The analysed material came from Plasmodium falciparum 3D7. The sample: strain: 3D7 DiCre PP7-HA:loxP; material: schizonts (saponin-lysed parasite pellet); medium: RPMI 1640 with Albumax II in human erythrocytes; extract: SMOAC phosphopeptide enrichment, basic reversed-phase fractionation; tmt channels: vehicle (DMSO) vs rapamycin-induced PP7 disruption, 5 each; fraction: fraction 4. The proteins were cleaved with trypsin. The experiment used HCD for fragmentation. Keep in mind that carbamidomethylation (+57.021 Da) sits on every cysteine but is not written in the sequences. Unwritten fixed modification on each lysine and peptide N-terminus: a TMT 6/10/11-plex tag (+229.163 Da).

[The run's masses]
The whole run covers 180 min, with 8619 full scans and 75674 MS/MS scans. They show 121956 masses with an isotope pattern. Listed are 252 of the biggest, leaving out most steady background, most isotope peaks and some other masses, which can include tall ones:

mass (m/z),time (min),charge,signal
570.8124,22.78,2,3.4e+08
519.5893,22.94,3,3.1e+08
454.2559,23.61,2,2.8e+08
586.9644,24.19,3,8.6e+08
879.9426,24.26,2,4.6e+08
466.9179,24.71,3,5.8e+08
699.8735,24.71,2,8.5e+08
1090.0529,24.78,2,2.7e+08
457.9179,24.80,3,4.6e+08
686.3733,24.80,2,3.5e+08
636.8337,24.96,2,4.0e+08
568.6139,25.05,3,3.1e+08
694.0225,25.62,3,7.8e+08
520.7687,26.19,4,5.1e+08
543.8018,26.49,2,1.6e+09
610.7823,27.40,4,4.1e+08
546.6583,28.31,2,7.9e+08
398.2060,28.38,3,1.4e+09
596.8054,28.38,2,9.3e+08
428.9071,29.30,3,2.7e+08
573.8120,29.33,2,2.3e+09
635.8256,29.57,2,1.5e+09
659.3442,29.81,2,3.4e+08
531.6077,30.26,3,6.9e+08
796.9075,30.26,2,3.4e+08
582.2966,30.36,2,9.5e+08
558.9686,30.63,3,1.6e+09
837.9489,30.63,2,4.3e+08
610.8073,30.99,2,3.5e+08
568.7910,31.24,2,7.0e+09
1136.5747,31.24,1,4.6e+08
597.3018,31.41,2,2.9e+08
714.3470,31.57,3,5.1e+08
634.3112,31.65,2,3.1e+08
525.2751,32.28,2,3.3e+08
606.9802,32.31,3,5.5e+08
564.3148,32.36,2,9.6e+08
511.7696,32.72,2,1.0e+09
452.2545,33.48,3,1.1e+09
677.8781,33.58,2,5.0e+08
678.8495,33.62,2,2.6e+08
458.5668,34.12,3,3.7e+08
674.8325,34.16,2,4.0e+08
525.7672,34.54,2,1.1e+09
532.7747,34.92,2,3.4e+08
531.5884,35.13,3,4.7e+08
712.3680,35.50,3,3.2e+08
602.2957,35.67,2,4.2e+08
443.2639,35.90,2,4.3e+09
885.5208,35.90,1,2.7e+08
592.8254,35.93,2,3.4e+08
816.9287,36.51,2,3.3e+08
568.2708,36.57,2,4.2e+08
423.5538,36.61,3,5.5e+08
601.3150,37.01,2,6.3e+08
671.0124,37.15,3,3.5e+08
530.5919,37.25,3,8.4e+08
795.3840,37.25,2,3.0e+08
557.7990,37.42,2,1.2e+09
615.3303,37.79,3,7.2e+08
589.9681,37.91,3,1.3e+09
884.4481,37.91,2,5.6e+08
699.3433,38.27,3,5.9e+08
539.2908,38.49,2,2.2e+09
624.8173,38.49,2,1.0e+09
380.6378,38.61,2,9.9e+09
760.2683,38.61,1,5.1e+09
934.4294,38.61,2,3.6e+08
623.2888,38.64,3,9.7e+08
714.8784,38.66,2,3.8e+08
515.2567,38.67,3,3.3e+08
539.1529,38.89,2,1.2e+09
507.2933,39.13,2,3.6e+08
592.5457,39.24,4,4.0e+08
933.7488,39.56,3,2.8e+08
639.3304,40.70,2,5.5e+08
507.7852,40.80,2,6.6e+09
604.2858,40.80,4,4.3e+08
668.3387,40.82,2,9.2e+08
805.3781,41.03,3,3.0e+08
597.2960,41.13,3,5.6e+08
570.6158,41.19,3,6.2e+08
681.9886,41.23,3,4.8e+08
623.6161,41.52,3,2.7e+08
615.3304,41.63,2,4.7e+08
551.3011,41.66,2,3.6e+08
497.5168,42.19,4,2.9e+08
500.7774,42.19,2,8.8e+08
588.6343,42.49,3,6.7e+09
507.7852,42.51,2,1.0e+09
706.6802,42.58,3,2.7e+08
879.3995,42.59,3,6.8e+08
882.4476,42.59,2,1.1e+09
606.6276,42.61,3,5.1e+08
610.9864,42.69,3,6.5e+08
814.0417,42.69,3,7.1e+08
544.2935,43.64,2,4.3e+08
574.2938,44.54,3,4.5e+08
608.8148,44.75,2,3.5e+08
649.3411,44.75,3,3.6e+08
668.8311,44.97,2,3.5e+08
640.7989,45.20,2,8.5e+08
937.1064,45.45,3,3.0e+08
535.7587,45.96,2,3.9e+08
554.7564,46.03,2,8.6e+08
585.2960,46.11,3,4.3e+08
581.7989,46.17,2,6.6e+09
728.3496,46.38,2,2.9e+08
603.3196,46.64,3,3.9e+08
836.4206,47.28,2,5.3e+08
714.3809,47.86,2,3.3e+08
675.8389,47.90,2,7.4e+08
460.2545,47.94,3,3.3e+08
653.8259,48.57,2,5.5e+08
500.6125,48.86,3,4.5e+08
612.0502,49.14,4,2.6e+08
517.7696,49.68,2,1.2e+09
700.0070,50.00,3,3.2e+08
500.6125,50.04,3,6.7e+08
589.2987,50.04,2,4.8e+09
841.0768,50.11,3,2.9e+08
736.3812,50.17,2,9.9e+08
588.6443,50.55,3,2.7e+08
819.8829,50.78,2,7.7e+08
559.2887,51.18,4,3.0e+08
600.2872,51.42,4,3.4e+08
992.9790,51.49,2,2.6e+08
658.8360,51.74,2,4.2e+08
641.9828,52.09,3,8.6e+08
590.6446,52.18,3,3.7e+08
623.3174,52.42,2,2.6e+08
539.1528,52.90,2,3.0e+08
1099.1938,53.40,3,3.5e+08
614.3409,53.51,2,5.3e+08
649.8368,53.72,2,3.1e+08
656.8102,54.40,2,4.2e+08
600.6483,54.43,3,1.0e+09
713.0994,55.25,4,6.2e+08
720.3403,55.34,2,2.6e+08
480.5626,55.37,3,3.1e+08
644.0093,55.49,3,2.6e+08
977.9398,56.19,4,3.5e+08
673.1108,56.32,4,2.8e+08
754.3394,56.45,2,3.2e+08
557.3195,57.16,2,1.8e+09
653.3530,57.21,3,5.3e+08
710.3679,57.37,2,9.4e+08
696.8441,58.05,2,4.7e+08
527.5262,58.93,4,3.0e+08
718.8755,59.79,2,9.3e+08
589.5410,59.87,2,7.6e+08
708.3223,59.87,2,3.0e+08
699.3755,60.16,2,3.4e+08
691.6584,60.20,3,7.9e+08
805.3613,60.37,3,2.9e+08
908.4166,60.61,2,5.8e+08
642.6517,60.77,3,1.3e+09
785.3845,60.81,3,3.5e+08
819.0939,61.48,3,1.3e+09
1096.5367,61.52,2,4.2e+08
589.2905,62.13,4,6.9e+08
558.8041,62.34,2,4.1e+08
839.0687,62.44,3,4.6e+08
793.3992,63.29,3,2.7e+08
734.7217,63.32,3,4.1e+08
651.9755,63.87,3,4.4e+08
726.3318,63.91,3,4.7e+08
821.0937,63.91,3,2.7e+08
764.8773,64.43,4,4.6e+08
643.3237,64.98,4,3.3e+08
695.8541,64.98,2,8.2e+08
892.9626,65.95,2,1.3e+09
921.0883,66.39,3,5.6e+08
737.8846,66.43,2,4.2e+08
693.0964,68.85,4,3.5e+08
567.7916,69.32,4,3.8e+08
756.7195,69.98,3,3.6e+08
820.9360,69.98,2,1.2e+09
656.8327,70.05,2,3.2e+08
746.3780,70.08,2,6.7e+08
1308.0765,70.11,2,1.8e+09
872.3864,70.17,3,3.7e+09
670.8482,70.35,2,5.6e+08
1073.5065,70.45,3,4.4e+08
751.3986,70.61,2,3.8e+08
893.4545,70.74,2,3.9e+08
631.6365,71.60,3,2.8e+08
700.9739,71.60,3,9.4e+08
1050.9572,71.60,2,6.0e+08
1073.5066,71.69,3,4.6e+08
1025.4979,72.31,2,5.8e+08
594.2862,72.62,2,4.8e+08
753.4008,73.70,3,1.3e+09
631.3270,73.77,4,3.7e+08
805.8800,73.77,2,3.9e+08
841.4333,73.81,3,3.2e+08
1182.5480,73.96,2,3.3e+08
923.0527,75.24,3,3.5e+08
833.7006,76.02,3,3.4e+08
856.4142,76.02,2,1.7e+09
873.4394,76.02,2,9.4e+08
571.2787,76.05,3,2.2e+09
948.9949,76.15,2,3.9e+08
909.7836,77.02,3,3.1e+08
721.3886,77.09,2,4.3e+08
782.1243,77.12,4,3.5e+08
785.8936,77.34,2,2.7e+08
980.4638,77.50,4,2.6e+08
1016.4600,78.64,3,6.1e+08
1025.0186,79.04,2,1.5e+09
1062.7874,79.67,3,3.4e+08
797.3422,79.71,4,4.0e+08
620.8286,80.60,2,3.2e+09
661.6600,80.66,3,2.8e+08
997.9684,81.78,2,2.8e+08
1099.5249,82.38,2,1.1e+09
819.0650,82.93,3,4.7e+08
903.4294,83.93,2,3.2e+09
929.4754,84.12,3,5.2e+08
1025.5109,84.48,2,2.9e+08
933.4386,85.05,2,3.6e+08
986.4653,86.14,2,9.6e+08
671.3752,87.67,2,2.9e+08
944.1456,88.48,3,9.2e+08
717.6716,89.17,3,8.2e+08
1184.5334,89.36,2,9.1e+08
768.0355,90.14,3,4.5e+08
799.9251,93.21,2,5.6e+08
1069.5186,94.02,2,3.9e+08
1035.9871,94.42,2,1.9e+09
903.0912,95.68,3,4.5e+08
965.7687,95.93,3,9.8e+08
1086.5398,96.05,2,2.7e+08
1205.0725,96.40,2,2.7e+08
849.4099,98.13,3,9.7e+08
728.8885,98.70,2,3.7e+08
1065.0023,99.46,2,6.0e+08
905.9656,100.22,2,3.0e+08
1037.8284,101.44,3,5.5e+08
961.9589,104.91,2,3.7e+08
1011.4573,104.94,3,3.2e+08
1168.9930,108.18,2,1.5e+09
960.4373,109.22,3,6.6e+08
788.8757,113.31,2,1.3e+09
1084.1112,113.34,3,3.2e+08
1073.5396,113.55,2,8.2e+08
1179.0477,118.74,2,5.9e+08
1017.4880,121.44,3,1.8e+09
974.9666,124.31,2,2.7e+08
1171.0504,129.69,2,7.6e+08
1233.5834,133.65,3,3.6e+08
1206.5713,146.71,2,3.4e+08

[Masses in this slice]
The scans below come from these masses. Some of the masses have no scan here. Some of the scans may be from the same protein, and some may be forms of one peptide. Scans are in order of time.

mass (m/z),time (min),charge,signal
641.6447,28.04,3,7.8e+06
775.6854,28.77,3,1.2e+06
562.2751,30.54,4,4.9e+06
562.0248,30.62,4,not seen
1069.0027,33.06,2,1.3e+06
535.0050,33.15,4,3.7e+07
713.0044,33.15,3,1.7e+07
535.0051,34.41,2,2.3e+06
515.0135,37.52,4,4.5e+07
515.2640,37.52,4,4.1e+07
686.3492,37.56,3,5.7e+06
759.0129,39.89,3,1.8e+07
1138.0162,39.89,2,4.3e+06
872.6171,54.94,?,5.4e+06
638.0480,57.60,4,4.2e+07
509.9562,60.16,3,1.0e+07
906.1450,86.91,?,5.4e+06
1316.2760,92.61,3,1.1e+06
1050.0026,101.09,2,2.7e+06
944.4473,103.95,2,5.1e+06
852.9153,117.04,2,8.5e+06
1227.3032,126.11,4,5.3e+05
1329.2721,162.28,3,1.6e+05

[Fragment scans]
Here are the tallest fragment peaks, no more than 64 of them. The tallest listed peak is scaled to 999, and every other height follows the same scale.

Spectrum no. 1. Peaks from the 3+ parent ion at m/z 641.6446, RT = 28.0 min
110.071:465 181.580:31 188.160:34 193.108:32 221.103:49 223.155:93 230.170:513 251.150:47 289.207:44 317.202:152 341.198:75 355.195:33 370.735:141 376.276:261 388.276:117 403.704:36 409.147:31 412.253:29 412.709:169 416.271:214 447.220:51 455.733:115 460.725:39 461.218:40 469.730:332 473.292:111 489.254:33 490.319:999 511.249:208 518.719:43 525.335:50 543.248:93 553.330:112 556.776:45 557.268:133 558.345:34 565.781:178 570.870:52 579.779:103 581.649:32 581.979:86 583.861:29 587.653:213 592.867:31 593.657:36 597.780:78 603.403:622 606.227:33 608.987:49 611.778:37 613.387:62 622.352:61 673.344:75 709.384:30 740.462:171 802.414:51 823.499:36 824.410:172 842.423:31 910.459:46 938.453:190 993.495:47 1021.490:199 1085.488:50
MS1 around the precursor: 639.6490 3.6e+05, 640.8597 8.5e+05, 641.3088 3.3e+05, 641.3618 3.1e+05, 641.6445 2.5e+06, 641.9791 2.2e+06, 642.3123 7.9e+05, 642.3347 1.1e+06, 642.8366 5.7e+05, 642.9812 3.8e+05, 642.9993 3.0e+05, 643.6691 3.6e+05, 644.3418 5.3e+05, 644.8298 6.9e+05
Shortlist: {"SVHS[Phospho]SDNM[Oxidation]HINK": "medium", "SVHSS[Phospho]DNM[Oxidation]HINK": "very low"}
Too few site-determining ions to place the modification firmly.
From: Pre-mRNA-splicing factor SYF1, putative (PF3D7_1235900, A0A144A2S8)
Annotation for the first candidate: 110.071 [immonium H], 223.155 [internal HI-CO], 230.170 [cleaved tag], 251.150 [internal HI], 289.207 [a_1], 317.202 [b_1], 355.195 [b_5-H3PO4++], 370.735 [y_4++], 376.276 [y_1], 388.276 [a_2], 412.709 [b_6-H3PO4++], 416.271 [b_2], 469.730 [b_7-H3PO4++], 473.292 [y_2-NH3], 490.319 [y_2], 518.719 [b_7++], 525.335 [a_3], 543.248 [b_8-H3PO4++], 553.330 [b_3], 603.403 [y_3], 608.987 [p-H3PO4+++], 611.778 [b_9-H3PO4++], 622.352 [b_4-H3PO4], 709.384 [b_5-H3PO4], 740.462 [y_4], 823.499 [y_5-CH4SO], 824.410 [b_6-H3PO4], 938.453 [b_7-H3PO4], 1085.488 [b_8-H3PO4]

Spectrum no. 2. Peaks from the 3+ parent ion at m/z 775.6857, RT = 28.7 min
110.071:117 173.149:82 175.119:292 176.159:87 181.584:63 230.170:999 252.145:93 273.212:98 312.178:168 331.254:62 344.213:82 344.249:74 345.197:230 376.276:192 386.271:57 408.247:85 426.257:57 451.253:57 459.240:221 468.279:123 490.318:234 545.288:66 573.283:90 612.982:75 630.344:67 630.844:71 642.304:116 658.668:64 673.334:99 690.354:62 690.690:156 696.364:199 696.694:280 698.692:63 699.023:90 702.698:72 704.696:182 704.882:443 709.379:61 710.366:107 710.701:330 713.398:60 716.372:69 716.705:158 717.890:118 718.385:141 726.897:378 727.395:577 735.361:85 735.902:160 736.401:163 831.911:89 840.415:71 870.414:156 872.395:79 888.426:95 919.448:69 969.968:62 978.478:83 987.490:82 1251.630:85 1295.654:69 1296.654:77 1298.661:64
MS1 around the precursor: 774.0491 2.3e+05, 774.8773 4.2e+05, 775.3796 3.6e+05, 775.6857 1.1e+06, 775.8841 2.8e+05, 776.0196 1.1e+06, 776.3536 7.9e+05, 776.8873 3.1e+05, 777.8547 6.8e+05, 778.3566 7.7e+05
Shortlist: {"DNNS[Phospho]IDKS[Phospho]SYDRHR": "low", "DNNS[Phospho]IDKSS[Phospho]YDRHR": "very low"}
Too few site-determining ions to place the modification firmly.
From: Negative elongation factor E (PF3D7_0606100, C6KSQ9)
Annotation for the first candidate: 110.071 [immonium H], 175.119 [y_1], 230.170 [cleaved tag], 312.178 [y_2], 345.197 [b_1], 451.253 [y_3-NH3], 459.240 [b_2], 468.279 [y_3], 545.288 [a_3], 573.283 [b_3], 630.344 [y_8-H3PO4++], 630.844 [y_8-H3PO4++ 13C], 642.304 [b_4-H3PO4], 870.414 [b_6-H3PO4]

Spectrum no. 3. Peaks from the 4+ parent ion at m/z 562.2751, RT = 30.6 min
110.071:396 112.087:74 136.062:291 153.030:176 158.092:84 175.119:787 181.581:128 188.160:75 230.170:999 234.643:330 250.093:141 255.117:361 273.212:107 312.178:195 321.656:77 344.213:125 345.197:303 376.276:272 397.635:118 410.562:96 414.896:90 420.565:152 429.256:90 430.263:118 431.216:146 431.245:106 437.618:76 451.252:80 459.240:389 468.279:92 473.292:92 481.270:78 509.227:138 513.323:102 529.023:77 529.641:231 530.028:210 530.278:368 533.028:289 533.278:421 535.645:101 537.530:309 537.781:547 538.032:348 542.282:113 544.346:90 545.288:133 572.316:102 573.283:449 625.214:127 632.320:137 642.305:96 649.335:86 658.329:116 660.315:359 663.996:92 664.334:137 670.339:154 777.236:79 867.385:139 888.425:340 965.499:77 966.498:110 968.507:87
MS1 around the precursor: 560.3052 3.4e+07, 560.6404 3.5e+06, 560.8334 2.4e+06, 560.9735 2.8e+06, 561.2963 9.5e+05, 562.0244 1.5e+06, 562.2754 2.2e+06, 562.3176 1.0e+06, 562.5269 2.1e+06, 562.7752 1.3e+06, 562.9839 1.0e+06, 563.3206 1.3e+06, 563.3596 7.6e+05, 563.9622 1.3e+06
Shortlist: {"DNNSIDKS[Phospho]SYDRHR picked at isotope +1": "low", "DNNSIDKSS[Phospho]YDRHR picked at isotope +1": "low", "DNNSIDKSSY[Phospho]DRHR picked at isotope +1": "very low"}
Too few site-determining ions to place the modification firmly.
From: Negative elongation factor E (PF3D7_0606100, C6KSQ9)
Annotation for the first candidate: 110.071 [immonium H], 112.087 [immonium R-NH3], 158.092 [y_1-NH3], 175.119 [y_1], 230.170 [cleaved tag], 234.643 [y_3++], 312.178 [y_2], 345.197 [b_1], 431.245 [a_2], 451.252 [y_3-NH3], 459.240 [b_2], 468.279 [y_3], 537.530 [p-H3PO4++++], 537.781 [p-H3PO4++++ 13C], 538.032 [p-H3PO4++++ 13C2], 545.288 [a_3], 573.283 [b_3], 632.320 [a_4], 642.305 [b_4-H2O], 660.315 [b_4], 888.425 [b_6]

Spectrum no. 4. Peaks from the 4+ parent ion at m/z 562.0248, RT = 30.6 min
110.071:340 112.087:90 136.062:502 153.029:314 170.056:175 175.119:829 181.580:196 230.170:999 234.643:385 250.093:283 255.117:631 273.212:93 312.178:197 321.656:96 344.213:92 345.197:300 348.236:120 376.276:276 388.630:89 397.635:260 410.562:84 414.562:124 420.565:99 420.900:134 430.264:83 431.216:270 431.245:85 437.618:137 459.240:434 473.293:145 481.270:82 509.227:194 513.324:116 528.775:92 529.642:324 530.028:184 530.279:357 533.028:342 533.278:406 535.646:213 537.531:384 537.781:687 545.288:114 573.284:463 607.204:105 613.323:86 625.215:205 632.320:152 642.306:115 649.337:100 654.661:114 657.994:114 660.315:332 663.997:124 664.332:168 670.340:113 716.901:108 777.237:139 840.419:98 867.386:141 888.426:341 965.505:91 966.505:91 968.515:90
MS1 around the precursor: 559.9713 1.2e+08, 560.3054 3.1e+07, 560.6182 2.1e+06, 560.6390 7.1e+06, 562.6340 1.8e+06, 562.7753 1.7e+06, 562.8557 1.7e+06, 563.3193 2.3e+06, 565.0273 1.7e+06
Shortlist: {"DNNSIDKS[Phospho]SYDRHR": "low", "DNNSIDKSS[Phospho]YDRHR": "low", "DNNSIDKSSY[Phospho]DRHR": "very low"}
Too few site-determining ions to place the modification firmly.
From: Negative elongation factor E (PF3D7_0606100, C6KSQ9)
Annotation for the first candidate: 110.071 [immonium H], 112.087 [immonium R-NH3], 175.119 [y_1], 230.170 [cleaved tag], 234.643 [y_3++], 312.178 [y_2], 345.197 [b_1], 431.245 [a_2], 459.240 [b_2], 537.531 [p-H3PO4++++], 537.781 [p-H3PO4++++ 13C], 545.288 [a_3], 573.284 [b_3], 632.320 [a_4], 642.306 [b_4-H2O], 660.315 [b_4], 840.419 [b_11-H3PO4++], 888.426 [b_6]

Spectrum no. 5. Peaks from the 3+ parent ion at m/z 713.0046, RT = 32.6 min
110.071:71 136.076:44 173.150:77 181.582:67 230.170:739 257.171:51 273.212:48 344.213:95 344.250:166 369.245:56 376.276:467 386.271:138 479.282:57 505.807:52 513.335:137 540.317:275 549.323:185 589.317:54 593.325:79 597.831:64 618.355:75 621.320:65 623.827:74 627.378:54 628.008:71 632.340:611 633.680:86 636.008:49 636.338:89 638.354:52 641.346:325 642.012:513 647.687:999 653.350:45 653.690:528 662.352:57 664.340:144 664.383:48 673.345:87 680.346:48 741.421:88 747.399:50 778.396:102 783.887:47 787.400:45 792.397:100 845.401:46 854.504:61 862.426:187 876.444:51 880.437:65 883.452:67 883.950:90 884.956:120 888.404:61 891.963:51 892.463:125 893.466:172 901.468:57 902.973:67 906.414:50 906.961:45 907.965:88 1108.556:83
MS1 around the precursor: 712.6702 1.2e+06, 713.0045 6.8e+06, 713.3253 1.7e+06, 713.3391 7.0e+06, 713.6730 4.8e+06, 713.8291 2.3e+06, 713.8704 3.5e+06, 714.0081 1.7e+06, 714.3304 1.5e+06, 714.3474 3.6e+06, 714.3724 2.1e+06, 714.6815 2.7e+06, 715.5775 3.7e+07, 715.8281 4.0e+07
Shortlist: {"RYS[Phospho]EDS[Phospho]RINNHK": "high"}
From: Zinc finger Ran-binding domain-containing protein 2 (PF3D7_0408300, Q9U0K3)
Annotation: 110.071 [immonium H], 136.076 [immonium Y], 230.170 [cleaved tag], 257.171 [y_2++], 376.276 [y_1], 386.271 [b_1], 505.807 [y_6++], 513.335 [y_2], 540.317 [y_7-H3PO4++], 597.831 [y_8-H3PO4++], 618.355 [b_3-H3PO4], 627.378 [y_3], 662.352 [y_9-H3PO4++], 680.346 [p-H3PO4+++], 741.421 [y_4], 747.399 [b_4-H3PO4], 854.504 [y_5], 862.426 [b_5-H3PO4]

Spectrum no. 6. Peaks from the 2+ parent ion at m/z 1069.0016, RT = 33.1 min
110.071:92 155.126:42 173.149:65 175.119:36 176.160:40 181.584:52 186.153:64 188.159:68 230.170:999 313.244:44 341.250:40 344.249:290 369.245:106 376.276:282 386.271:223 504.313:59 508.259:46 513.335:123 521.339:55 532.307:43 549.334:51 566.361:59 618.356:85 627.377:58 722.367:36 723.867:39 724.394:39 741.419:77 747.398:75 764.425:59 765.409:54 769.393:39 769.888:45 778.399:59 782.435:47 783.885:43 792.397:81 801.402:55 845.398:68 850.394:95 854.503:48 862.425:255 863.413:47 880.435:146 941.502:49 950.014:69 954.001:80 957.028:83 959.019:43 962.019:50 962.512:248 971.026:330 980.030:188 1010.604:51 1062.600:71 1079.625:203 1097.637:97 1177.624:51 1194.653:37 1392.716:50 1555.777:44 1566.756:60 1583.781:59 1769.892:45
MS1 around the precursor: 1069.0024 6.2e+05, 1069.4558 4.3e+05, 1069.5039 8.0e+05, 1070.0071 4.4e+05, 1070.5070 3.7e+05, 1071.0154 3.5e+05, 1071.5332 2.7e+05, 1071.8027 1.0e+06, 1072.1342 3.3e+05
The same neutral mass as scan 5, at another charge. The peaks in common include that scan's b_1, y_1, y_2, y_3, y_4 and y_5.
Shortlist: {"RYS[Phospho]EDS[Phospho]RINNHK": "high"}
From: Zinc finger Ran-binding domain-containing protein 2 (PF3D7_0408300, Q9U0K3)
Annotation: 110.071 [immonium H], 230.170 [cleaved tag], 376.276 [y_1], 386.271 [b_1], 513.335 [y_2], 521.339 [a_2], 532.307 [b_2-NH3], 549.334 [b_2], 618.356 [b_3-H3PO4], 627.377 [y_3], 724.394 [y_4-NH3], 741.419 [y_4], 747.398 [b_4-H3PO4], 854.503 [y_5], 862.425 [b_5-H3PO4], 1010.604 [y_6], 1079.625 [y_7-H3PO4], 1194.653 [y_8-H3PO4]

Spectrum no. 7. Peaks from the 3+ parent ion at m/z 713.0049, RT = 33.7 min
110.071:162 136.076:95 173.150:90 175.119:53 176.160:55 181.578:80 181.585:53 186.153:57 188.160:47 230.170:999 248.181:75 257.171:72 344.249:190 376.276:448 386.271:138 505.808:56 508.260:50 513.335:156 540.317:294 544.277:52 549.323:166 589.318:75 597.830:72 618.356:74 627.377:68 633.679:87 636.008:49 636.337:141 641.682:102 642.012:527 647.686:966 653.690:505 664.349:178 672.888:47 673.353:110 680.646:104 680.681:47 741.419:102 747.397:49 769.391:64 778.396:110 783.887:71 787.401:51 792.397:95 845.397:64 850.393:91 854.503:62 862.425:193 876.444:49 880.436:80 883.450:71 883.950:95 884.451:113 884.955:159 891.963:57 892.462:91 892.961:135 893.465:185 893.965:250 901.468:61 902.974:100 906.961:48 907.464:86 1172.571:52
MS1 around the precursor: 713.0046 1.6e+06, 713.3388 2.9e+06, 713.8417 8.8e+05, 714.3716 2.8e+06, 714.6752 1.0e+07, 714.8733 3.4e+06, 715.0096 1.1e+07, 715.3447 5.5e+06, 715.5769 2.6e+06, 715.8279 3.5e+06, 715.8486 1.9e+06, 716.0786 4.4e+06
Same precursor as scan 5. Shared peaks include scan 5's b_1, y_1, y_2, y_2++, y_3, y_4, y_5 and y_6++.
Shortlist: {"RYS[Phospho]EDS[Phospho]RINNHK": "high"}
From: Zinc finger Ran-binding domain-containing protein 2 (PF3D7_0408300, Q9U0K3)
Annotation: 110.071 [immonium H], 136.076 [immonium Y], 230.170 [cleaved tag], 257.171 [y_2++], 376.276 [y_1], 386.271 [b_1], 505.808 [y_6++], 513.335 [y_2], 540.317 [y_7-H3PO4++], 597.830 [y_8-H3PO4++], 618.356 [b_3-H3PO4], 627.377 [y_3], 741.419 [y_4], 747.397 [b_4-H3PO4], 854.503 [y_5], 862.425 [b_5-H3PO4]

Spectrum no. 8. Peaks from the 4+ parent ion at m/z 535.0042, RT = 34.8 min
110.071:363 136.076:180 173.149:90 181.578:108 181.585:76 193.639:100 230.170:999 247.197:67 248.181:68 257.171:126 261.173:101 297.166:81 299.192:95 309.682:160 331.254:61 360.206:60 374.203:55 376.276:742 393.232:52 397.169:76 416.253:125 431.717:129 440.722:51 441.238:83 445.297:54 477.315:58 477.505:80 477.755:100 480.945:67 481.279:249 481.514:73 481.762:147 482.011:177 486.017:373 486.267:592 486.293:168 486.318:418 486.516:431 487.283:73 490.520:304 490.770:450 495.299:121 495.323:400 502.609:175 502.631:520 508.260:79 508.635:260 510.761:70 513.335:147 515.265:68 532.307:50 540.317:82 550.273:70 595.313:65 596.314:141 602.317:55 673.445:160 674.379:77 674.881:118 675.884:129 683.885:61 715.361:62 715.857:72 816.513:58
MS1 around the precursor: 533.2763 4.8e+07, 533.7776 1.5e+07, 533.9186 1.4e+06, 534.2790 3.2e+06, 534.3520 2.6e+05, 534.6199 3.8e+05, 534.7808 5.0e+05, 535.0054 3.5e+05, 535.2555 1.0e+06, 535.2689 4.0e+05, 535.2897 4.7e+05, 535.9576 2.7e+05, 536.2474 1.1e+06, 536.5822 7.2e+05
Same neutral mass as scan 5, in a different charge state, but 2 min later. Shared peaks include that scan's y_1, y_2 and y_2++.
Shortlist: {"RYS[Phospho]EDS[Phospho]RINNHK": "high"}
From: Zinc finger Ran-binding domain-containing protein 2 (PF3D7_0408300, Q9U0K3)
Annotation: 110.071 [immonium H], 136.076 [immonium Y], 193.639 [b_1++], 230.170 [cleaved tag], 257.171 [y_2++], 309.682 [b_3-H3PO4++], 374.203 [b_4-H3PO4++], 376.276 [y_1], 431.717 [b_5-H3PO4++], 495.323 [y_2-H2O], 513.335 [y_2], 532.307 [b_2-NH3], 540.317 [y_7-H3PO4++]

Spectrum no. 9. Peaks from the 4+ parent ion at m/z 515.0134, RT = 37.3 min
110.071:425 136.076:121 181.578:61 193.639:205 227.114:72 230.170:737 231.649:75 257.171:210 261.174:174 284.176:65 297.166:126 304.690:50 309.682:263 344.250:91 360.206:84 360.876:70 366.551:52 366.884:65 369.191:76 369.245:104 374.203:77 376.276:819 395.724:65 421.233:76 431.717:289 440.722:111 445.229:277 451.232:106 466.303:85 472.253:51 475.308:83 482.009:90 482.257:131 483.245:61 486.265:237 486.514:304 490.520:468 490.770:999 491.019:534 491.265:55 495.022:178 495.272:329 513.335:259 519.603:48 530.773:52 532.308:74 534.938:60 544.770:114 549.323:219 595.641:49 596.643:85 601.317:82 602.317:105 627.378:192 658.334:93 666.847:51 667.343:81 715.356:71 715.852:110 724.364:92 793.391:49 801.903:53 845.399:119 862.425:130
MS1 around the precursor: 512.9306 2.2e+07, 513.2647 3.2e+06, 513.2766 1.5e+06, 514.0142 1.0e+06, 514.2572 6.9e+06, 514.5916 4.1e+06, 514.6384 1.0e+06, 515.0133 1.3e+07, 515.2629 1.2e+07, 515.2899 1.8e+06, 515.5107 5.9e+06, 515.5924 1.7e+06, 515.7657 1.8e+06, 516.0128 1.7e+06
Compared with scan 8, this peptide measures about 79.96 Da lighter. Recurring here: that scan's b_1++, y_1, y_2 and y_2++.
Shortlist: {"RYS[Phospho]EDSRINNHK": "high"}
From: Zinc finger Ran-binding domain-containing protein 2 (PF3D7_0408300, Q9U0K3)
Annotation: 110.071 [immonium H], 136.076 [immonium Y], 193.639 [b_1++], 230.170 [cleaved tag], 257.171 [y_2++], 309.682 [b_3-H3PO4++], 366.551 [y_7+++], 366.884 [y_7+++ 13C], 374.203 [b_4-H3PO4++], 376.276 [y_1], 431.717 [b_5-H3PO4++], 472.253 [internal DSRI], 490.520 [p-H3PO4++++], 490.770 [p-H3PO4++++ 13C], 491.019 [p-H3PO4++++ 13C2], 513.335 [y_2], 532.308 [b_2-NH3], 549.323 [y_7++], 627.378 [y_3], 666.847 [b_9-H3PO4++], 667.343 [b_9-H3PO4++ 13C], 862.425 [b_5-H3PO4]

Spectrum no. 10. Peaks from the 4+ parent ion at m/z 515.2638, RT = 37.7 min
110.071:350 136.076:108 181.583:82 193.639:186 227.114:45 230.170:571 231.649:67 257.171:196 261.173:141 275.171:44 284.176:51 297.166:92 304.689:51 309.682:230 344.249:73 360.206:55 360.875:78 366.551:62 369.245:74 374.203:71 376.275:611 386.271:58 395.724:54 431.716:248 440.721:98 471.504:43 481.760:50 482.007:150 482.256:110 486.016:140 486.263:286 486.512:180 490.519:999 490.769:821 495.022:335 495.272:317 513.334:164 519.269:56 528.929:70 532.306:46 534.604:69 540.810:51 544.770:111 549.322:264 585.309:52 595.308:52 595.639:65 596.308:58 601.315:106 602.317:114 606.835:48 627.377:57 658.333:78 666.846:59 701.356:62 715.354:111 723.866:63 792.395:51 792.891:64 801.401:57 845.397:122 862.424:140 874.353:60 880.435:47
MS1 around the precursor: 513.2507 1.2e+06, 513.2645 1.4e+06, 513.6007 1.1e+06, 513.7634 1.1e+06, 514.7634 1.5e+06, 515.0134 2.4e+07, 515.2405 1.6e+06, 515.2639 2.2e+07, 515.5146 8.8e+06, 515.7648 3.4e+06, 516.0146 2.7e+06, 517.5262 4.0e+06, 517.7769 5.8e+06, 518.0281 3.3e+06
Shortlist: {"RYS[Phospho]EDSRINNHK picked at isotope +1": "medium"}
From: Zinc finger Ran-binding domain-containing protein 2 (PF3D7_0408300, Q9U0K3), if the peptide is right
Annotation: 110.071 [immonium H], 136.076 [immonium Y], 193.639 [b_1++], 230.170 [cleaved tag], 257.171 [y_2++], 275.171 [b_2++], 309.682 [b_3-H3PO4++], 366.551 [y_7+++], 374.203 [b_4-H3PO4++], 376.275 [y_1], 386.271 [b_1], 431.716 [b_5-H3PO4++], 490.519 [p-H3PO4++++], 490.769 [p-H3PO4++++ 13C], 513.334 [y_2], 532.306 [b_2-NH3], 540.810 [y_7-NH3++], 549.322 [y_7++], 606.835 [y_8++], 627.377 [y_3], 666.846 [b_9-H3PO4++], 723.866 [b_10-H3PO4++], 792.395 [b_11-H3PO4++], 792.891 [b_11-H3PO4++ 13C], 862.424 [b_5-H3PO4]

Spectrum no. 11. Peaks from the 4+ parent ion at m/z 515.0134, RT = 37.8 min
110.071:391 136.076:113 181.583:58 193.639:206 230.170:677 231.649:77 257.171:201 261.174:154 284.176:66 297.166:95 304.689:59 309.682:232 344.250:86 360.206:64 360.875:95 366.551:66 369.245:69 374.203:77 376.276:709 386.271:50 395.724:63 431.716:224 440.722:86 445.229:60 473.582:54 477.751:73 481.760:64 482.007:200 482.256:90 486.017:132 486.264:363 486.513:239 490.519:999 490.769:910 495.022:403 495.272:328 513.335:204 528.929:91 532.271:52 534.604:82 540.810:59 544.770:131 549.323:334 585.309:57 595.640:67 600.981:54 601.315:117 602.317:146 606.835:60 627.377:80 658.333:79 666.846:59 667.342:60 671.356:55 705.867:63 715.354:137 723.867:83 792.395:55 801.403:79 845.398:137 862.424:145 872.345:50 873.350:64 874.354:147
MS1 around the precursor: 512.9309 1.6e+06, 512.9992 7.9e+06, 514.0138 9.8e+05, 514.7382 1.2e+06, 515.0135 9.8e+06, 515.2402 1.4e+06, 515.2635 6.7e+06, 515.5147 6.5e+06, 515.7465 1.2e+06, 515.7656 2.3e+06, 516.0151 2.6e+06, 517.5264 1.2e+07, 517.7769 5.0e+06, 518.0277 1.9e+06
Same precursor as scan 9. The peaks in common include scan 9's b_1++, y_1, y_2, y_2++, y_3, y_7++ and y_7+++.
Shortlist: {"RYS[Phospho]EDSRINNHK": "high"}
From: Zinc finger Ran-binding domain-containing protein 2 (PF3D7_0408300, Q9U0K3)
Annotation: 110.071 [immonium H], 136.076 [immonium Y], 193.639 [b_1++], 230.170 [cleaved tag], 257.171 [y_2++], 309.682 [b_3-H3PO4++], 366.551 [y_7+++], 374.203 [b_4-H3PO4++], 376.276 [y_1], 386.271 [b_1], 431.716 [b_5-H3PO4++], 490.519 [p-H3PO4++++], 490.769 [p-H3PO4++++ 13C], 513.335 [y_2], 540.810 [y_7-NH3++], 549.323 [y_7++], 606.835 [y_8++], 627.377 [y_3], 666.846 [b_9-H3PO4++], 667.342 [b_9-H3PO4++ 13C], 671.356 [y_9++], 705.867 [y_10-H3PO4++], 723.867 [b_10-H3PO4++], 792.395 [b_11-H3PO4++], 862.424 [b_5-H3PO4]

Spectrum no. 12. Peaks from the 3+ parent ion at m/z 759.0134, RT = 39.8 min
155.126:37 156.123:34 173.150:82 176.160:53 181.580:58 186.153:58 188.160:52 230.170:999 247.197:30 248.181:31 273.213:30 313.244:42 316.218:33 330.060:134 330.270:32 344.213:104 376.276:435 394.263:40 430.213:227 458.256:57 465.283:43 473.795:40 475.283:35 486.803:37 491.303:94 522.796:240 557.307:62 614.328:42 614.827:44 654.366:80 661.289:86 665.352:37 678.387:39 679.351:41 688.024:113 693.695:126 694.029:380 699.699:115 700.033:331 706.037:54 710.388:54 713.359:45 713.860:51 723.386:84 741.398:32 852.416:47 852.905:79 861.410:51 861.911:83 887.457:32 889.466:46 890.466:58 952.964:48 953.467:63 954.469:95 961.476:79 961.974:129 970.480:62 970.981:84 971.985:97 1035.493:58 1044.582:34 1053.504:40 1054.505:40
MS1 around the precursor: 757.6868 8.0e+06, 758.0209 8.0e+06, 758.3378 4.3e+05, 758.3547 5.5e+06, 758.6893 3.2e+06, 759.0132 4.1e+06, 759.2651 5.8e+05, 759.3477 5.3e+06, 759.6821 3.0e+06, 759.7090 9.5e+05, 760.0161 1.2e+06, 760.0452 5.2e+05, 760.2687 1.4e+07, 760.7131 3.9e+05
Shortlist: {"NNKNDS[Phospho]NES[Phospho]YDK": "high"}
From: Serine/threonine protein kinase, putative (PF3D7_1148000, Q8IHP1)
Annotation: 230.170 [cleaved tag], 316.218 [a_1], 344.213 [b_1], 376.276 [y_1], 458.256 [b_2], 465.283 [b_4++], 491.303 [y_2], 522.796 [b_5++], 557.307 [b_6-H3PO4++], 614.328 [b_7-H3PO4++], 614.827 [b_7-H3PO4++ 13C], 654.366 [y_3], 723.386 [y_4-H3PO4], 1044.582 [b_5]

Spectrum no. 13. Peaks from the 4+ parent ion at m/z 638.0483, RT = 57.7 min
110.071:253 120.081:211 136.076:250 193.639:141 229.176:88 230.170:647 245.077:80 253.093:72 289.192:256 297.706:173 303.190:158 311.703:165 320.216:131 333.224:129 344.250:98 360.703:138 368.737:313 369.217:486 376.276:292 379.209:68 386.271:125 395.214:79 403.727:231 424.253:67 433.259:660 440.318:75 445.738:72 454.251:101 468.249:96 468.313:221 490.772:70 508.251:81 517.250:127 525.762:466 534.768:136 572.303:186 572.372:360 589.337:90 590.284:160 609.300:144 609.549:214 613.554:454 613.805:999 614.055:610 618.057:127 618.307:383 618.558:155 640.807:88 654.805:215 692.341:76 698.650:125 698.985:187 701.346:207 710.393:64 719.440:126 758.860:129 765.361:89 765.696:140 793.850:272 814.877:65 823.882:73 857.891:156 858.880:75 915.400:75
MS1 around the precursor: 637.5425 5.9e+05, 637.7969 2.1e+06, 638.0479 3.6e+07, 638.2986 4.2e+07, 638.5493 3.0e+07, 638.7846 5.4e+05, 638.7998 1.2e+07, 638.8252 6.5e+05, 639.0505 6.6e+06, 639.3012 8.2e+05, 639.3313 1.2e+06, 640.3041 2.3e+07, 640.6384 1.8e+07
Shortlist: {"RVHDS[Phospho]EDEEYDEFGRK": "high"}
From: Zinc finger Ran-binding domain-containing protein 2 (PF3D7_0408300, Q9U0K3)
Annotation: 110.071 [immonium H], 120.081 [immonium F], 136.076 [immonium Y], 193.639 [b_1++], 230.170 [cleaved tag], 245.077 [internal ED], 253.093 [internal HD], 303.190 [b_3-NH3++], 311.703 [b_3++], 360.703 [b_4-NH3++], 368.737 [y_4++], 369.217 [b_4++], 376.276 [y_1], 386.271 [b_1], 403.727 [b_5-H3PO4++], 424.253 [y_5-H2O++], 433.259 [y_5++], 468.249 [b_6-H3PO4++], 468.313 [b_2-NH3], 490.772 [y_6++], 525.762 [b_7-H3PO4++], 572.303 [y_7++], 572.372 [y_3-NH3], 590.284 [b_8-H3PO4++], 613.554 [p-H3PO4++++], 613.805 [p-H3PO4++++ 13C], 614.055 [p-H3PO4++++ 13C2], 654.805 [b_9-H3PO4++], 692.341 [y_9-H2O++], 701.346 [y_9++], 719.440 [y_4-NH3], 758.860 [y_10++], 793.850 [b_11-H3PO4++], 857.891 [y_12-H3PO4++], 915.400 [y_13-H3PO4++]

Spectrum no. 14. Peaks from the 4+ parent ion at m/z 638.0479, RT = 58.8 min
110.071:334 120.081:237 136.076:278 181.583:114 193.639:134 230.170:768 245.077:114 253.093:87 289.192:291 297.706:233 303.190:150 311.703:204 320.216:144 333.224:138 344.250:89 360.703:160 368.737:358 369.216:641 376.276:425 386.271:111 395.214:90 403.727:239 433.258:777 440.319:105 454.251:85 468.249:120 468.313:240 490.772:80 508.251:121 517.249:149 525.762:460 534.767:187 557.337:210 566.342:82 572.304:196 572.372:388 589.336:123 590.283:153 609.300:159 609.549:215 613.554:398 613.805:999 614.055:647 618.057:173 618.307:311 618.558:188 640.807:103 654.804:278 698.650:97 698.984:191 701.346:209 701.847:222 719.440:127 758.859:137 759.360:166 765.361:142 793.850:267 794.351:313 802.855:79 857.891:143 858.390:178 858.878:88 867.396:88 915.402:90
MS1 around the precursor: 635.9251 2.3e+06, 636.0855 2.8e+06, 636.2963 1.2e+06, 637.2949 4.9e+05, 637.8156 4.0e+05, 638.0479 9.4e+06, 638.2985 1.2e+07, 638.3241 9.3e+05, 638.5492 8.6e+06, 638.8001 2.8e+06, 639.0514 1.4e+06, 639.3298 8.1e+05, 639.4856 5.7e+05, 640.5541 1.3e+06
Same precursor as scan 13. Shared peaks include that scan's b_4++, y_1, y_4++, y_5++, y_6++, y_7++, y_9++ and y_10++.
Shortlist: {"RVHDS[Phospho]EDEEYDEFGRK": "high"}
From: Zinc finger Ran-binding domain-containing protein 2 (PF3D7_0408300, Q9U0K3)
Annotation: 110.071 [immonium H], 120.081 [immonium F], 136.076 [immonium Y], 193.639 [b_1++], 230.170 [cleaved tag], 245.077 [internal ED], 253.093 [internal HD], 303.190 [b_3-NH3++], 311.703 [b_3++], 360.703 [b_4-NH3++], 368.737 [y_4++], 369.216 [b_4++], 376.276 [y_1], 386.271 [b_1], 403.727 [b_5-H3PO4++], 433.258 [y_5++], 468.249 [b_6-H3PO4++], 468.313 [b_2-NH3], 490.772 [y_6++], 525.762 [b_7-H3PO4++], 572.304 [y_7++], 572.372 [y_3-NH3], 590.283 [b_8-H3PO4++], 613.554 [p-H3PO4++++], 613.805 [p-H3PO4++++ 13C], 614.055 [p-H3PO4++++ 13C2], 654.804 [b_9-H3PO4++], 701.346 [y_9++], 701.847 [y_9++ 13C], 719.440 [y_4-NH3], 758.859 [y_10++], 759.360 [y_10++ 13C], 793.850 [b_11-H3PO4++], 794.351 [b_11-H3PO4++ 13C], 857.891 [y_12-H3PO4++], 858.390 [y_12-H3PO4++ 13C], 915.402 [y_13-H3PO4++]

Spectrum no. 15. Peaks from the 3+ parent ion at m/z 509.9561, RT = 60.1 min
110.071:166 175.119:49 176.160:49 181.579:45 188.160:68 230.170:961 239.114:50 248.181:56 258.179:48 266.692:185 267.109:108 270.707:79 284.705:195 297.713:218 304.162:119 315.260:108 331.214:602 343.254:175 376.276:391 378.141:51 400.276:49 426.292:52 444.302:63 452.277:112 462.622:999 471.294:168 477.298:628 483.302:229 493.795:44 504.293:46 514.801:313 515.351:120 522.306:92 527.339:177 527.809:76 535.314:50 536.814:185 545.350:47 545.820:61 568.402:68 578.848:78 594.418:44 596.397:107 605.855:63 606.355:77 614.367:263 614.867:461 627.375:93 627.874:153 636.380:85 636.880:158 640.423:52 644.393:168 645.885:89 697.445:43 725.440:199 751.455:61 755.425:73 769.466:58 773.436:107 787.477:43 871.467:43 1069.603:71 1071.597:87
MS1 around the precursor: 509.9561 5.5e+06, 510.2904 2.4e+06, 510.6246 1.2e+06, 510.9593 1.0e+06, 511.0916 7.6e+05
Shortlist: {"LTT[Phospho]LEERK": "high"}
From: Calcium-dependent protein kinase 1 (CDPK1, P62344)
Annotation: 230.170 [cleaved tag], 258.179 [y_2-NH3++], 266.692 [y_2++], 315.260 [a_1], 331.214 [y_3++], 343.254 [b_1], 376.276 [y_1], 426.292 [b_2-H2O], 444.302 [b_2], 452.277 [y_5++], 477.298 [p-H3PO4+++], 493.795 [y_6-H3PO4++], 515.351 [y_2-NH3], 527.339 [b_3-H3PO4], 527.809 [b_7-H3PO4++], 640.423 [b_4-H3PO4], 644.393 [y_3-NH3], 769.466 [b_5-H3PO4], 773.436 [y_4-NH3]

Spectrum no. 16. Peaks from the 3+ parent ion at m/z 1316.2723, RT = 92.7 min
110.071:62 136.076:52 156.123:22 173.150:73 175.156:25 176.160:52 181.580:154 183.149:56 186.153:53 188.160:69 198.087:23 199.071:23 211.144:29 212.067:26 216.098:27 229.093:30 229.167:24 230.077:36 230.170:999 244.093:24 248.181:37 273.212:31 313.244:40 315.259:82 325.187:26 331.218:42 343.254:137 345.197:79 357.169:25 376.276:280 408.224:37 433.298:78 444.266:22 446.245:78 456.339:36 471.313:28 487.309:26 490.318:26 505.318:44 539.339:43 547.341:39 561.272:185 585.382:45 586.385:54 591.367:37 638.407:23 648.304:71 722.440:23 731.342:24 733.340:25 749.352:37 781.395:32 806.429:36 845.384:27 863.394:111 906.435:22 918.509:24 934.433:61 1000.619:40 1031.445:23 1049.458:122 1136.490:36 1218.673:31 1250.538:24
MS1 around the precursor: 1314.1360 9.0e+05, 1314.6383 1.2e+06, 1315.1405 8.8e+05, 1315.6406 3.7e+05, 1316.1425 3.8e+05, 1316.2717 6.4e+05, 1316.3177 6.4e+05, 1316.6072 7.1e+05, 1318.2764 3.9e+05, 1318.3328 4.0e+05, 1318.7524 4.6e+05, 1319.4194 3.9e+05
Shortlist: {"TDDSTNADSNNTTIPINTICEENS[Phospho]S[Phospho]KEK picked at isotope +1": "very low", "TDDSTNADSNNT[Phospho]TIPINTICEENS[Phospho]SKEK picked at isotope +1": "very low", "TDDSTNADSNNT[Phospho]TIPINTICEENSS[Phospho]KEK picked at isotope +1": "very low", "TDDSTNADSNNTTIPINT[Phospho]ICEENS[Phospho]SKEK picked at isotope +1": "very low"}
Too few site-determining ions to place the modification firmly.
From: Serine/threonine protein kinase, putative (PF3D7_1148000, Q8IHP1), if the peptide is right
Annotation for the first candidate: 230.170 [cleaved tag], 325.187 [internal PIN], 331.218 [b_1], 376.276 [y_1], 446.245 [b_2], 487.309 [y_2-H2O], 505.318 [y_2], 561.272 [b_3], 648.304 [b_4], 731.342 [b_5-H2O], 749.352 [b_5], 845.384 [b_6-H2O], 863.394 [b_6], 906.435 [a_7], 934.433 [b_7], 1031.445 [b_8-H2O], 1049.458 [b_8], 1136.490 [b_9], 1250.538 [b_10]

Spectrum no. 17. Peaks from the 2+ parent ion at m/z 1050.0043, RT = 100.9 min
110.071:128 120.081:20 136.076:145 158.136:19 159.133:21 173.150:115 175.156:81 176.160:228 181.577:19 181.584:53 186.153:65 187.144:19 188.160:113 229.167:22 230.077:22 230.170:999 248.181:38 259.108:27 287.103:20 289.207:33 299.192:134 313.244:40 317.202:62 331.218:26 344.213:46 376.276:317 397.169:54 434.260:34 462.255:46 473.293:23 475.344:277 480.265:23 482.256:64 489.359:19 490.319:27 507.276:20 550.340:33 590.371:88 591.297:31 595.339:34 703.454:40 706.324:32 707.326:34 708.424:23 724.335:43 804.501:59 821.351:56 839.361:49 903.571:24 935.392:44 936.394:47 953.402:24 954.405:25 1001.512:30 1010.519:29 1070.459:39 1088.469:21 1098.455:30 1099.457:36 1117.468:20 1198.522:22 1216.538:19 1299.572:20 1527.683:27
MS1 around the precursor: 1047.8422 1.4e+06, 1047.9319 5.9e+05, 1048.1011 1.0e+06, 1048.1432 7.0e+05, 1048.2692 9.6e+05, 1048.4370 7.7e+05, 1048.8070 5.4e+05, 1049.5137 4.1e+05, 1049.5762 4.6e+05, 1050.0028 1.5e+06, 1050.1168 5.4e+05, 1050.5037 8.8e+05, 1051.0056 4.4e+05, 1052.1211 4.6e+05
Shortlist: {"SYEDDNY[Phospho]VTIDVK": "medium", "S[Phospho]YEDDNYVTIDVK": "very low"}
Too few site-determining ions to place the modification firmly.
From: Protein SIS1 (PF3D7_0213100, O96212)
Annotation for the first candidate: 136.076 [immonium Y], 230.170 [cleaved tag], 289.207 [a_1], 317.202 [b_1], 376.276 [y_1], 462.255 [b_2-H2O], 475.344 [y_2], 480.265 [b_2], 590.371 [y_3], 591.297 [b_3-H2O], 703.454 [y_4], 706.324 [b_4-H2O], 724.335 [b_4], 804.501 [y_5], 821.351 [b_5-H2O], 839.361 [b_5], 903.571 [y_6], 935.392 [b_6-H2O], 936.394 [b_6-H2O 13C], 953.402 [b_6], 954.405 [b_6 13C]

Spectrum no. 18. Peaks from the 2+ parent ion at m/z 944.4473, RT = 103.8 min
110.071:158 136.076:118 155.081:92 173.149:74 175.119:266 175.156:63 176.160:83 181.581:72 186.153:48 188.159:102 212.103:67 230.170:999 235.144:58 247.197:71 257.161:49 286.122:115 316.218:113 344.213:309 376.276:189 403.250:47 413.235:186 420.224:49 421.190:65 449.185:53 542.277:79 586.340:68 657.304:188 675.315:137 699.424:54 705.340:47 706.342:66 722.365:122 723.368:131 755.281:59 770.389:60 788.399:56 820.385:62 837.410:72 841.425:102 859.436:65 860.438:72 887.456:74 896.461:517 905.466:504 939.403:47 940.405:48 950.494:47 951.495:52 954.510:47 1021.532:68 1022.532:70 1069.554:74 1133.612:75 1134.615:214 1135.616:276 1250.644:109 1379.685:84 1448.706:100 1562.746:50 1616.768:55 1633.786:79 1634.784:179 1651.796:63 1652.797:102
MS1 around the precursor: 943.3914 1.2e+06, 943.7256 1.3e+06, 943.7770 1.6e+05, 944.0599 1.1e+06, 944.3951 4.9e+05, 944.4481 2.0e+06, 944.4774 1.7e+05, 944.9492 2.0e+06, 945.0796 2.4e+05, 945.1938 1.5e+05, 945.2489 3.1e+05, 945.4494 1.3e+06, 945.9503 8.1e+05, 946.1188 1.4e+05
Shortlist: {"NS[Phospho]EDLAINPGMYVR": "high"}
From: Calcium-dependent protein kinase 1 (CDPK1, P62344)
Annotation: 136.076 [immonium Y], 175.119 [y_1], 230.170 [cleaved tag], 257.161 [y_2-NH3], 286.122 [internal PGM], 316.218 [a_1], 344.213 [b_1], 413.235 [b_2-H3PO4], 420.224 [y_3-NH3], 449.185 [internal PGMY], 542.277 [b_3-H3PO4], 657.304 [b_4-H3PO4], 705.340 [y_6-NH3], 722.365 [y_6], 755.281 [b_4], 770.389 [b_5-H3PO4], 841.425 [b_6-H3PO4], 939.403 [b_6], 940.405 [b_6 13C], 954.510 [b_7-H3PO4], 1133.612 [y_10]

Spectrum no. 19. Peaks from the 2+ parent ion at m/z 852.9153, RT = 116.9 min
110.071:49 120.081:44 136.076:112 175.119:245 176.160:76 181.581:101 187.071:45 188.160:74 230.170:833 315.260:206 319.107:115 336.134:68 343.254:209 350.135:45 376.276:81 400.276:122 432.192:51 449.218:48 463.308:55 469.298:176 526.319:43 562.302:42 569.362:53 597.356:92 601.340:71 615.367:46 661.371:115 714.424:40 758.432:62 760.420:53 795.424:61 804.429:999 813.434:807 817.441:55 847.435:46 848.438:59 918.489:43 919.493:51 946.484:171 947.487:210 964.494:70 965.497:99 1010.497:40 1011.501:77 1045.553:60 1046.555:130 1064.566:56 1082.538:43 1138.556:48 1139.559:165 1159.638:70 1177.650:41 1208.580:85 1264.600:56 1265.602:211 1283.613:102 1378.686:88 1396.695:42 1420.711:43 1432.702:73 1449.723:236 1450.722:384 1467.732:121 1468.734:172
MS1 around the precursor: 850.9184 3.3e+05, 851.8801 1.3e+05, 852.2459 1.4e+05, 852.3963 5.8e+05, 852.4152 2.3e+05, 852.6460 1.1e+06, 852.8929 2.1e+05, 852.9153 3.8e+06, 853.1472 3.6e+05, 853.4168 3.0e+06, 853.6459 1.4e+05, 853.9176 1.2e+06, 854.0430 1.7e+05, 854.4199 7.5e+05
Shortlist: {"LGS[Phospho]GAYGEVLLCR picked at isotope +1": "low"}
From: Calcium-dependent protein kinase 1 (CDPK1, P62344), if the peptide is right
Annotation: 136.076 [immonium Y], 175.119 [y_1], 230.170 [cleaved tag], 315.260 [a_1], 343.254 [b_1], 400.276 [b_2], 469.298 [b_3-H3PO4], 526.319 [b_4-H3PO4], 597.356 [b_5-H3PO4], 760.420 [b_6-H3PO4], 817.441 [b_7-H3PO4], 946.484 [b_8-H3PO4], 947.487 [b_8-H3PO4 13C], 1045.553 [b_9-H3PO4], 1046.555 [b_9-H3PO4 13C]

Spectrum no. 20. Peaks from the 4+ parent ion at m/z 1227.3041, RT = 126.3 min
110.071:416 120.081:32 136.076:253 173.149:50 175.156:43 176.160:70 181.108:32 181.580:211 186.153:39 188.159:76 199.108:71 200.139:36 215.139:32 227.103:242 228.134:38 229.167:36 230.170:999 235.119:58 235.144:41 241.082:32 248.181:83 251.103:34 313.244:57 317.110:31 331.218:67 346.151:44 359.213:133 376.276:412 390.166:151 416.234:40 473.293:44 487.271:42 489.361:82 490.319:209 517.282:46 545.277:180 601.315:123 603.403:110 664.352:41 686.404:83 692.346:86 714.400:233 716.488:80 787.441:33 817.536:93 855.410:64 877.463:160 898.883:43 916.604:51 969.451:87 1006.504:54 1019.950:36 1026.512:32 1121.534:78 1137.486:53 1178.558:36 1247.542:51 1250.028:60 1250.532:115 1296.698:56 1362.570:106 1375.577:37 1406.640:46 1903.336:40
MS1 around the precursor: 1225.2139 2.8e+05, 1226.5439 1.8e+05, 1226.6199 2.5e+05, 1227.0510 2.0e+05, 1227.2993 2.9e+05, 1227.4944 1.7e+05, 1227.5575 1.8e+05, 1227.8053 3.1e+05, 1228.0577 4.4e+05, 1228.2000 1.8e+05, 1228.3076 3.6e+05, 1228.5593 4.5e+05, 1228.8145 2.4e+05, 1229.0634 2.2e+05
Shortlist: {"EGEFYNYDDYRDLEES[Phospho]FDYSAHPEYVESNDVTLINK picked at isotope +2": "medium", "EGEFYNYDDYRDLEESFDYSAHPEYVES[Phospho]NDVTLINK picked at isotope +2": "very low", "EGEFYNYDDYRDLEESFDYS[Phospho]AHPEYVESNDVTLINK picked at isotope +2": "very low"}
Too few site-determining ions to place the modification firmly.
From: Pre-mRNA-splicing factor SYF1, putative (PF3D7_1235900, A0A144A2S8)
Annotation for the first candidate: 110.071 [immonium H], 120.081 [immonium F], 136.076 [immonium Y], 199.108 [internal PE-CO], 200.139 [internal IN-CO], 215.139 [internal TL], 227.103 [internal PE], 228.134 [internal IN], 230.170 [cleaved tag], 235.119 [internal HP], 251.103 [internal YS], 317.110 [internal SND], 331.218 [a_1], 359.213 [b_1], 376.276 [y_1], 390.166 [internal PEY], 416.234 [b_2], 473.293 [y_2-NH3], 490.319 [y_2], 517.282 [a_3], 545.277 [b_3], 603.403 [y_3], 664.352 [a_4], 692.346 [b_4], 716.488 [y_4], 817.536 [y_5], 855.410 [b_5], 898.883 [b_12++], 916.604 [y_6], 969.451 [b_6], 1019.950 [b_14++], 1247.542 [b_8], 1250.028 [b_18-H3PO4++], 1250.532 [b_18-H3PO4++ 13C], 1362.570 [b_9]

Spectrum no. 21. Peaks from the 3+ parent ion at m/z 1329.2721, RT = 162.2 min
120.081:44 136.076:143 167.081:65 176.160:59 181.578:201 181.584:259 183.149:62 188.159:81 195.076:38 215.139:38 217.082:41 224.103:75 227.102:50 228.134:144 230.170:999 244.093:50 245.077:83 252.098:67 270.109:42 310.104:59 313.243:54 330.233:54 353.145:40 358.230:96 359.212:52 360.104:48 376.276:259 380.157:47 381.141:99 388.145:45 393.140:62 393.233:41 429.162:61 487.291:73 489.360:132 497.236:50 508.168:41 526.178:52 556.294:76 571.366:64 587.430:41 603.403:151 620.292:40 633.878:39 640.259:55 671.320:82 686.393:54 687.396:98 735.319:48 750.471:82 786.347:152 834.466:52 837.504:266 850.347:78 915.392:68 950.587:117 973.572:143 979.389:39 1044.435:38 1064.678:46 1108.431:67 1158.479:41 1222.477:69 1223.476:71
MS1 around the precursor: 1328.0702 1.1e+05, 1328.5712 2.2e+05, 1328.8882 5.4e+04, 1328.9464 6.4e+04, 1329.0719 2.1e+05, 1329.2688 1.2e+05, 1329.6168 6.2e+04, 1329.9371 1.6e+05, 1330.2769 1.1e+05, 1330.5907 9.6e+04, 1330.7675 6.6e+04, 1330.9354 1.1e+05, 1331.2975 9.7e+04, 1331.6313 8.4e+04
Shortlist: {"QM[Oxidation]DDDEENYDEDDEIGGLVQS[Phospho]AEIISFNKL": "medium", "QM[Oxidation]DDDEENY[Phospho]DEDDEIGGLVQSAEIISFNKL": "very low"}
Too few site-determining ions to place the modification firmly.
From: Elongation factor 1-delta, putative (PF3D7_0319600, O97319)
Annotation for the first candidate: 120.081 [immonium F], 136.076 [immonium Y], 228.134 [internal IGG], 230.170 [cleaved tag], 330.233 [a_1], 358.230 [b_1], 360.104 [internal DDE], 393.140 [internal NYD], 489.360 [y_2], 556.294 [b_3-CH4SO], 603.403 [y_3], 620.292 [b_3], 671.320 [b_4-CH4SO], 735.319 [b_4], 750.471 [y_4], 786.347 [b_5-CH4SO], 837.504 [y_5], 850.347 [b_5], 915.392 [b_6-CH4SO], 950.587 [y_6], 979.389 [b_6], 1044.435 [b_7-CH4SO], 1108.431 [b_7], 1158.479 [b_8-CH4SO], 1222.477 [b_8], 1223.476 [b_8 13C]

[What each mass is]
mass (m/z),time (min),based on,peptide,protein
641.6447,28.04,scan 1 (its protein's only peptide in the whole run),SVHS[Phospho]SDNM[Oxidation]HINK (site uncertain),"Pre-mRNA-splicing factor SYF1, putative (A0A144A2S8) (rests on one peptide)"
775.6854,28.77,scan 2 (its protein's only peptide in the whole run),DNNS[Phospho]IDKS[Phospho]SYDRHR (site uncertain),Negative elongation factor E (C6KSQ9) (rests on one peptide)
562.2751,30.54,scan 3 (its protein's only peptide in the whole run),DNNSIDKS[Phospho]SYDRHR picked at isotope +1 (site uncertain),Negative elongation factor E (C6KSQ9) (rests on one peptide)
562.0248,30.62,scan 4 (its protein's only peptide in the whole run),DNNSIDKS[Phospho]SYDRHR (site uncertain),Negative elongation factor E (C6KSQ9) (rests on one peptide)
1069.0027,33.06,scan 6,RYS[Phospho]EDS[Phospho]RINNHK,Zinc finger Ran-binding domain-containing protein 2 (Q9U0K3)
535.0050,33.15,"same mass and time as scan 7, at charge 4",RYS[Phospho]EDS[Phospho]RINNHK,Zinc finger Ran-binding domain-containing protein 2 (Q9U0K3)
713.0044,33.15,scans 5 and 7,RYS[Phospho]EDS[Phospho]RINNHK,Zinc finger Ran-binding domain-containing protein 2 (Q9U0K3)
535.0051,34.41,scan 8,RYS[Phospho]EDS[Phospho]RINNHK,Zinc finger Ran-binding domain-containing protein 2 (Q9U0K3)
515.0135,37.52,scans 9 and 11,RYS[Phospho]EDSRINNHK,Zinc finger Ran-binding domain-containing protein 2 (Q9U0K3)
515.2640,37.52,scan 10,RYS[Phospho]EDSRINNHK picked at isotope +1 (uncertain),"Zinc finger Ran-binding domain-containing protein 2 (Q9U0K3), if the peptide is right"
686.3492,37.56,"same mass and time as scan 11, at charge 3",RYS[Phospho]EDSRINNHK,Zinc finger Ran-binding domain-containing protein 2 (Q9U0K3)
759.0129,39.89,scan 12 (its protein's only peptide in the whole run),NNKNDS[Phospho]NES[Phospho]YDK,"Serine/threonine protein kinase, putative (Q8IHP1) (rests on one peptide)"
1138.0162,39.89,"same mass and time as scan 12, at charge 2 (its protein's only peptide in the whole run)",NNKNDS[Phospho]NES[Phospho]YDK,"Serine/threonine protein kinase, putative (Q8IHP1) (rests on one peptide)"
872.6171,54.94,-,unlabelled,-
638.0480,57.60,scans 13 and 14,RVHDS[Phospho]EDEEYDEFGRK,Zinc finger Ran-binding domain-containing protein 2 (Q9U0K3)
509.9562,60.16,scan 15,LTT[Phospho]LEERK,CDPK1
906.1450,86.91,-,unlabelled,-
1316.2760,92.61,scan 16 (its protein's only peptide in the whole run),TDDSTNADSNNTTIPINTICEENS[Phospho]S[Phospho]KEK picked at isotope +1 (only a guess),"Serine/threonine protein kinase, putative (Q8IHP1), if the peptide is right (rests on one peptide)"
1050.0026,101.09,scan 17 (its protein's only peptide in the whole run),SYEDDNY[Phospho]VTIDVK (site uncertain),Protein SIS1 (O96212) (rests on one peptide)
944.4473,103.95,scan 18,NS[Phospho]EDLAINPGMYVR,CDPK1
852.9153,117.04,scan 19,LGS[Phospho]GAYGEVLLCR picked at isotope +1 (only a guess),"CDPK1, if the peptide is right"
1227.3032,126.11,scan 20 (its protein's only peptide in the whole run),EGEFYNYDDYRDLEES[Phospho]FDYSAHPEYVESNDVTLINK picked at isotope +2 (site uncertain),"Pre-mRNA-splicing factor SYF1, putative (A0A144A2S8) (rests on one peptide)"
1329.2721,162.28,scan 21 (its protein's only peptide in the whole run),QM[Oxidation]DDDEENYDEDDEIGGLVQS[Phospho]AEIISFNKL (site uncertain),"Elongation factor 1-delta, putative (O97319) (rests on one peptide)"

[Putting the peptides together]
- Scans 1 and 20: 2 peptides of Pre-mRNA-splicing factor SYF1, putative (PF3D7_1235900, A0A144A2S8). These scans cover residues 23-58 and 158-169 of its 1031 residues.
- Scans 5, 6, 7, 8, 9, 11, 13 and 14: 2 peptides of Zinc finger Ran-binding domain-containing protein 2 (PF3D7_0408300, Q9U0K3). These scans cover residues 113-128 and 144-155 of its 344 residues. Scan 10 may belong here too.
- Scans 15 and 18: 2 peptides of Calcium-dependent protein kinase 1 (CDPK1, P62344). These scans cover residues 33-46 and 368-375 of its 524 residues. Scan 19 may belong here too.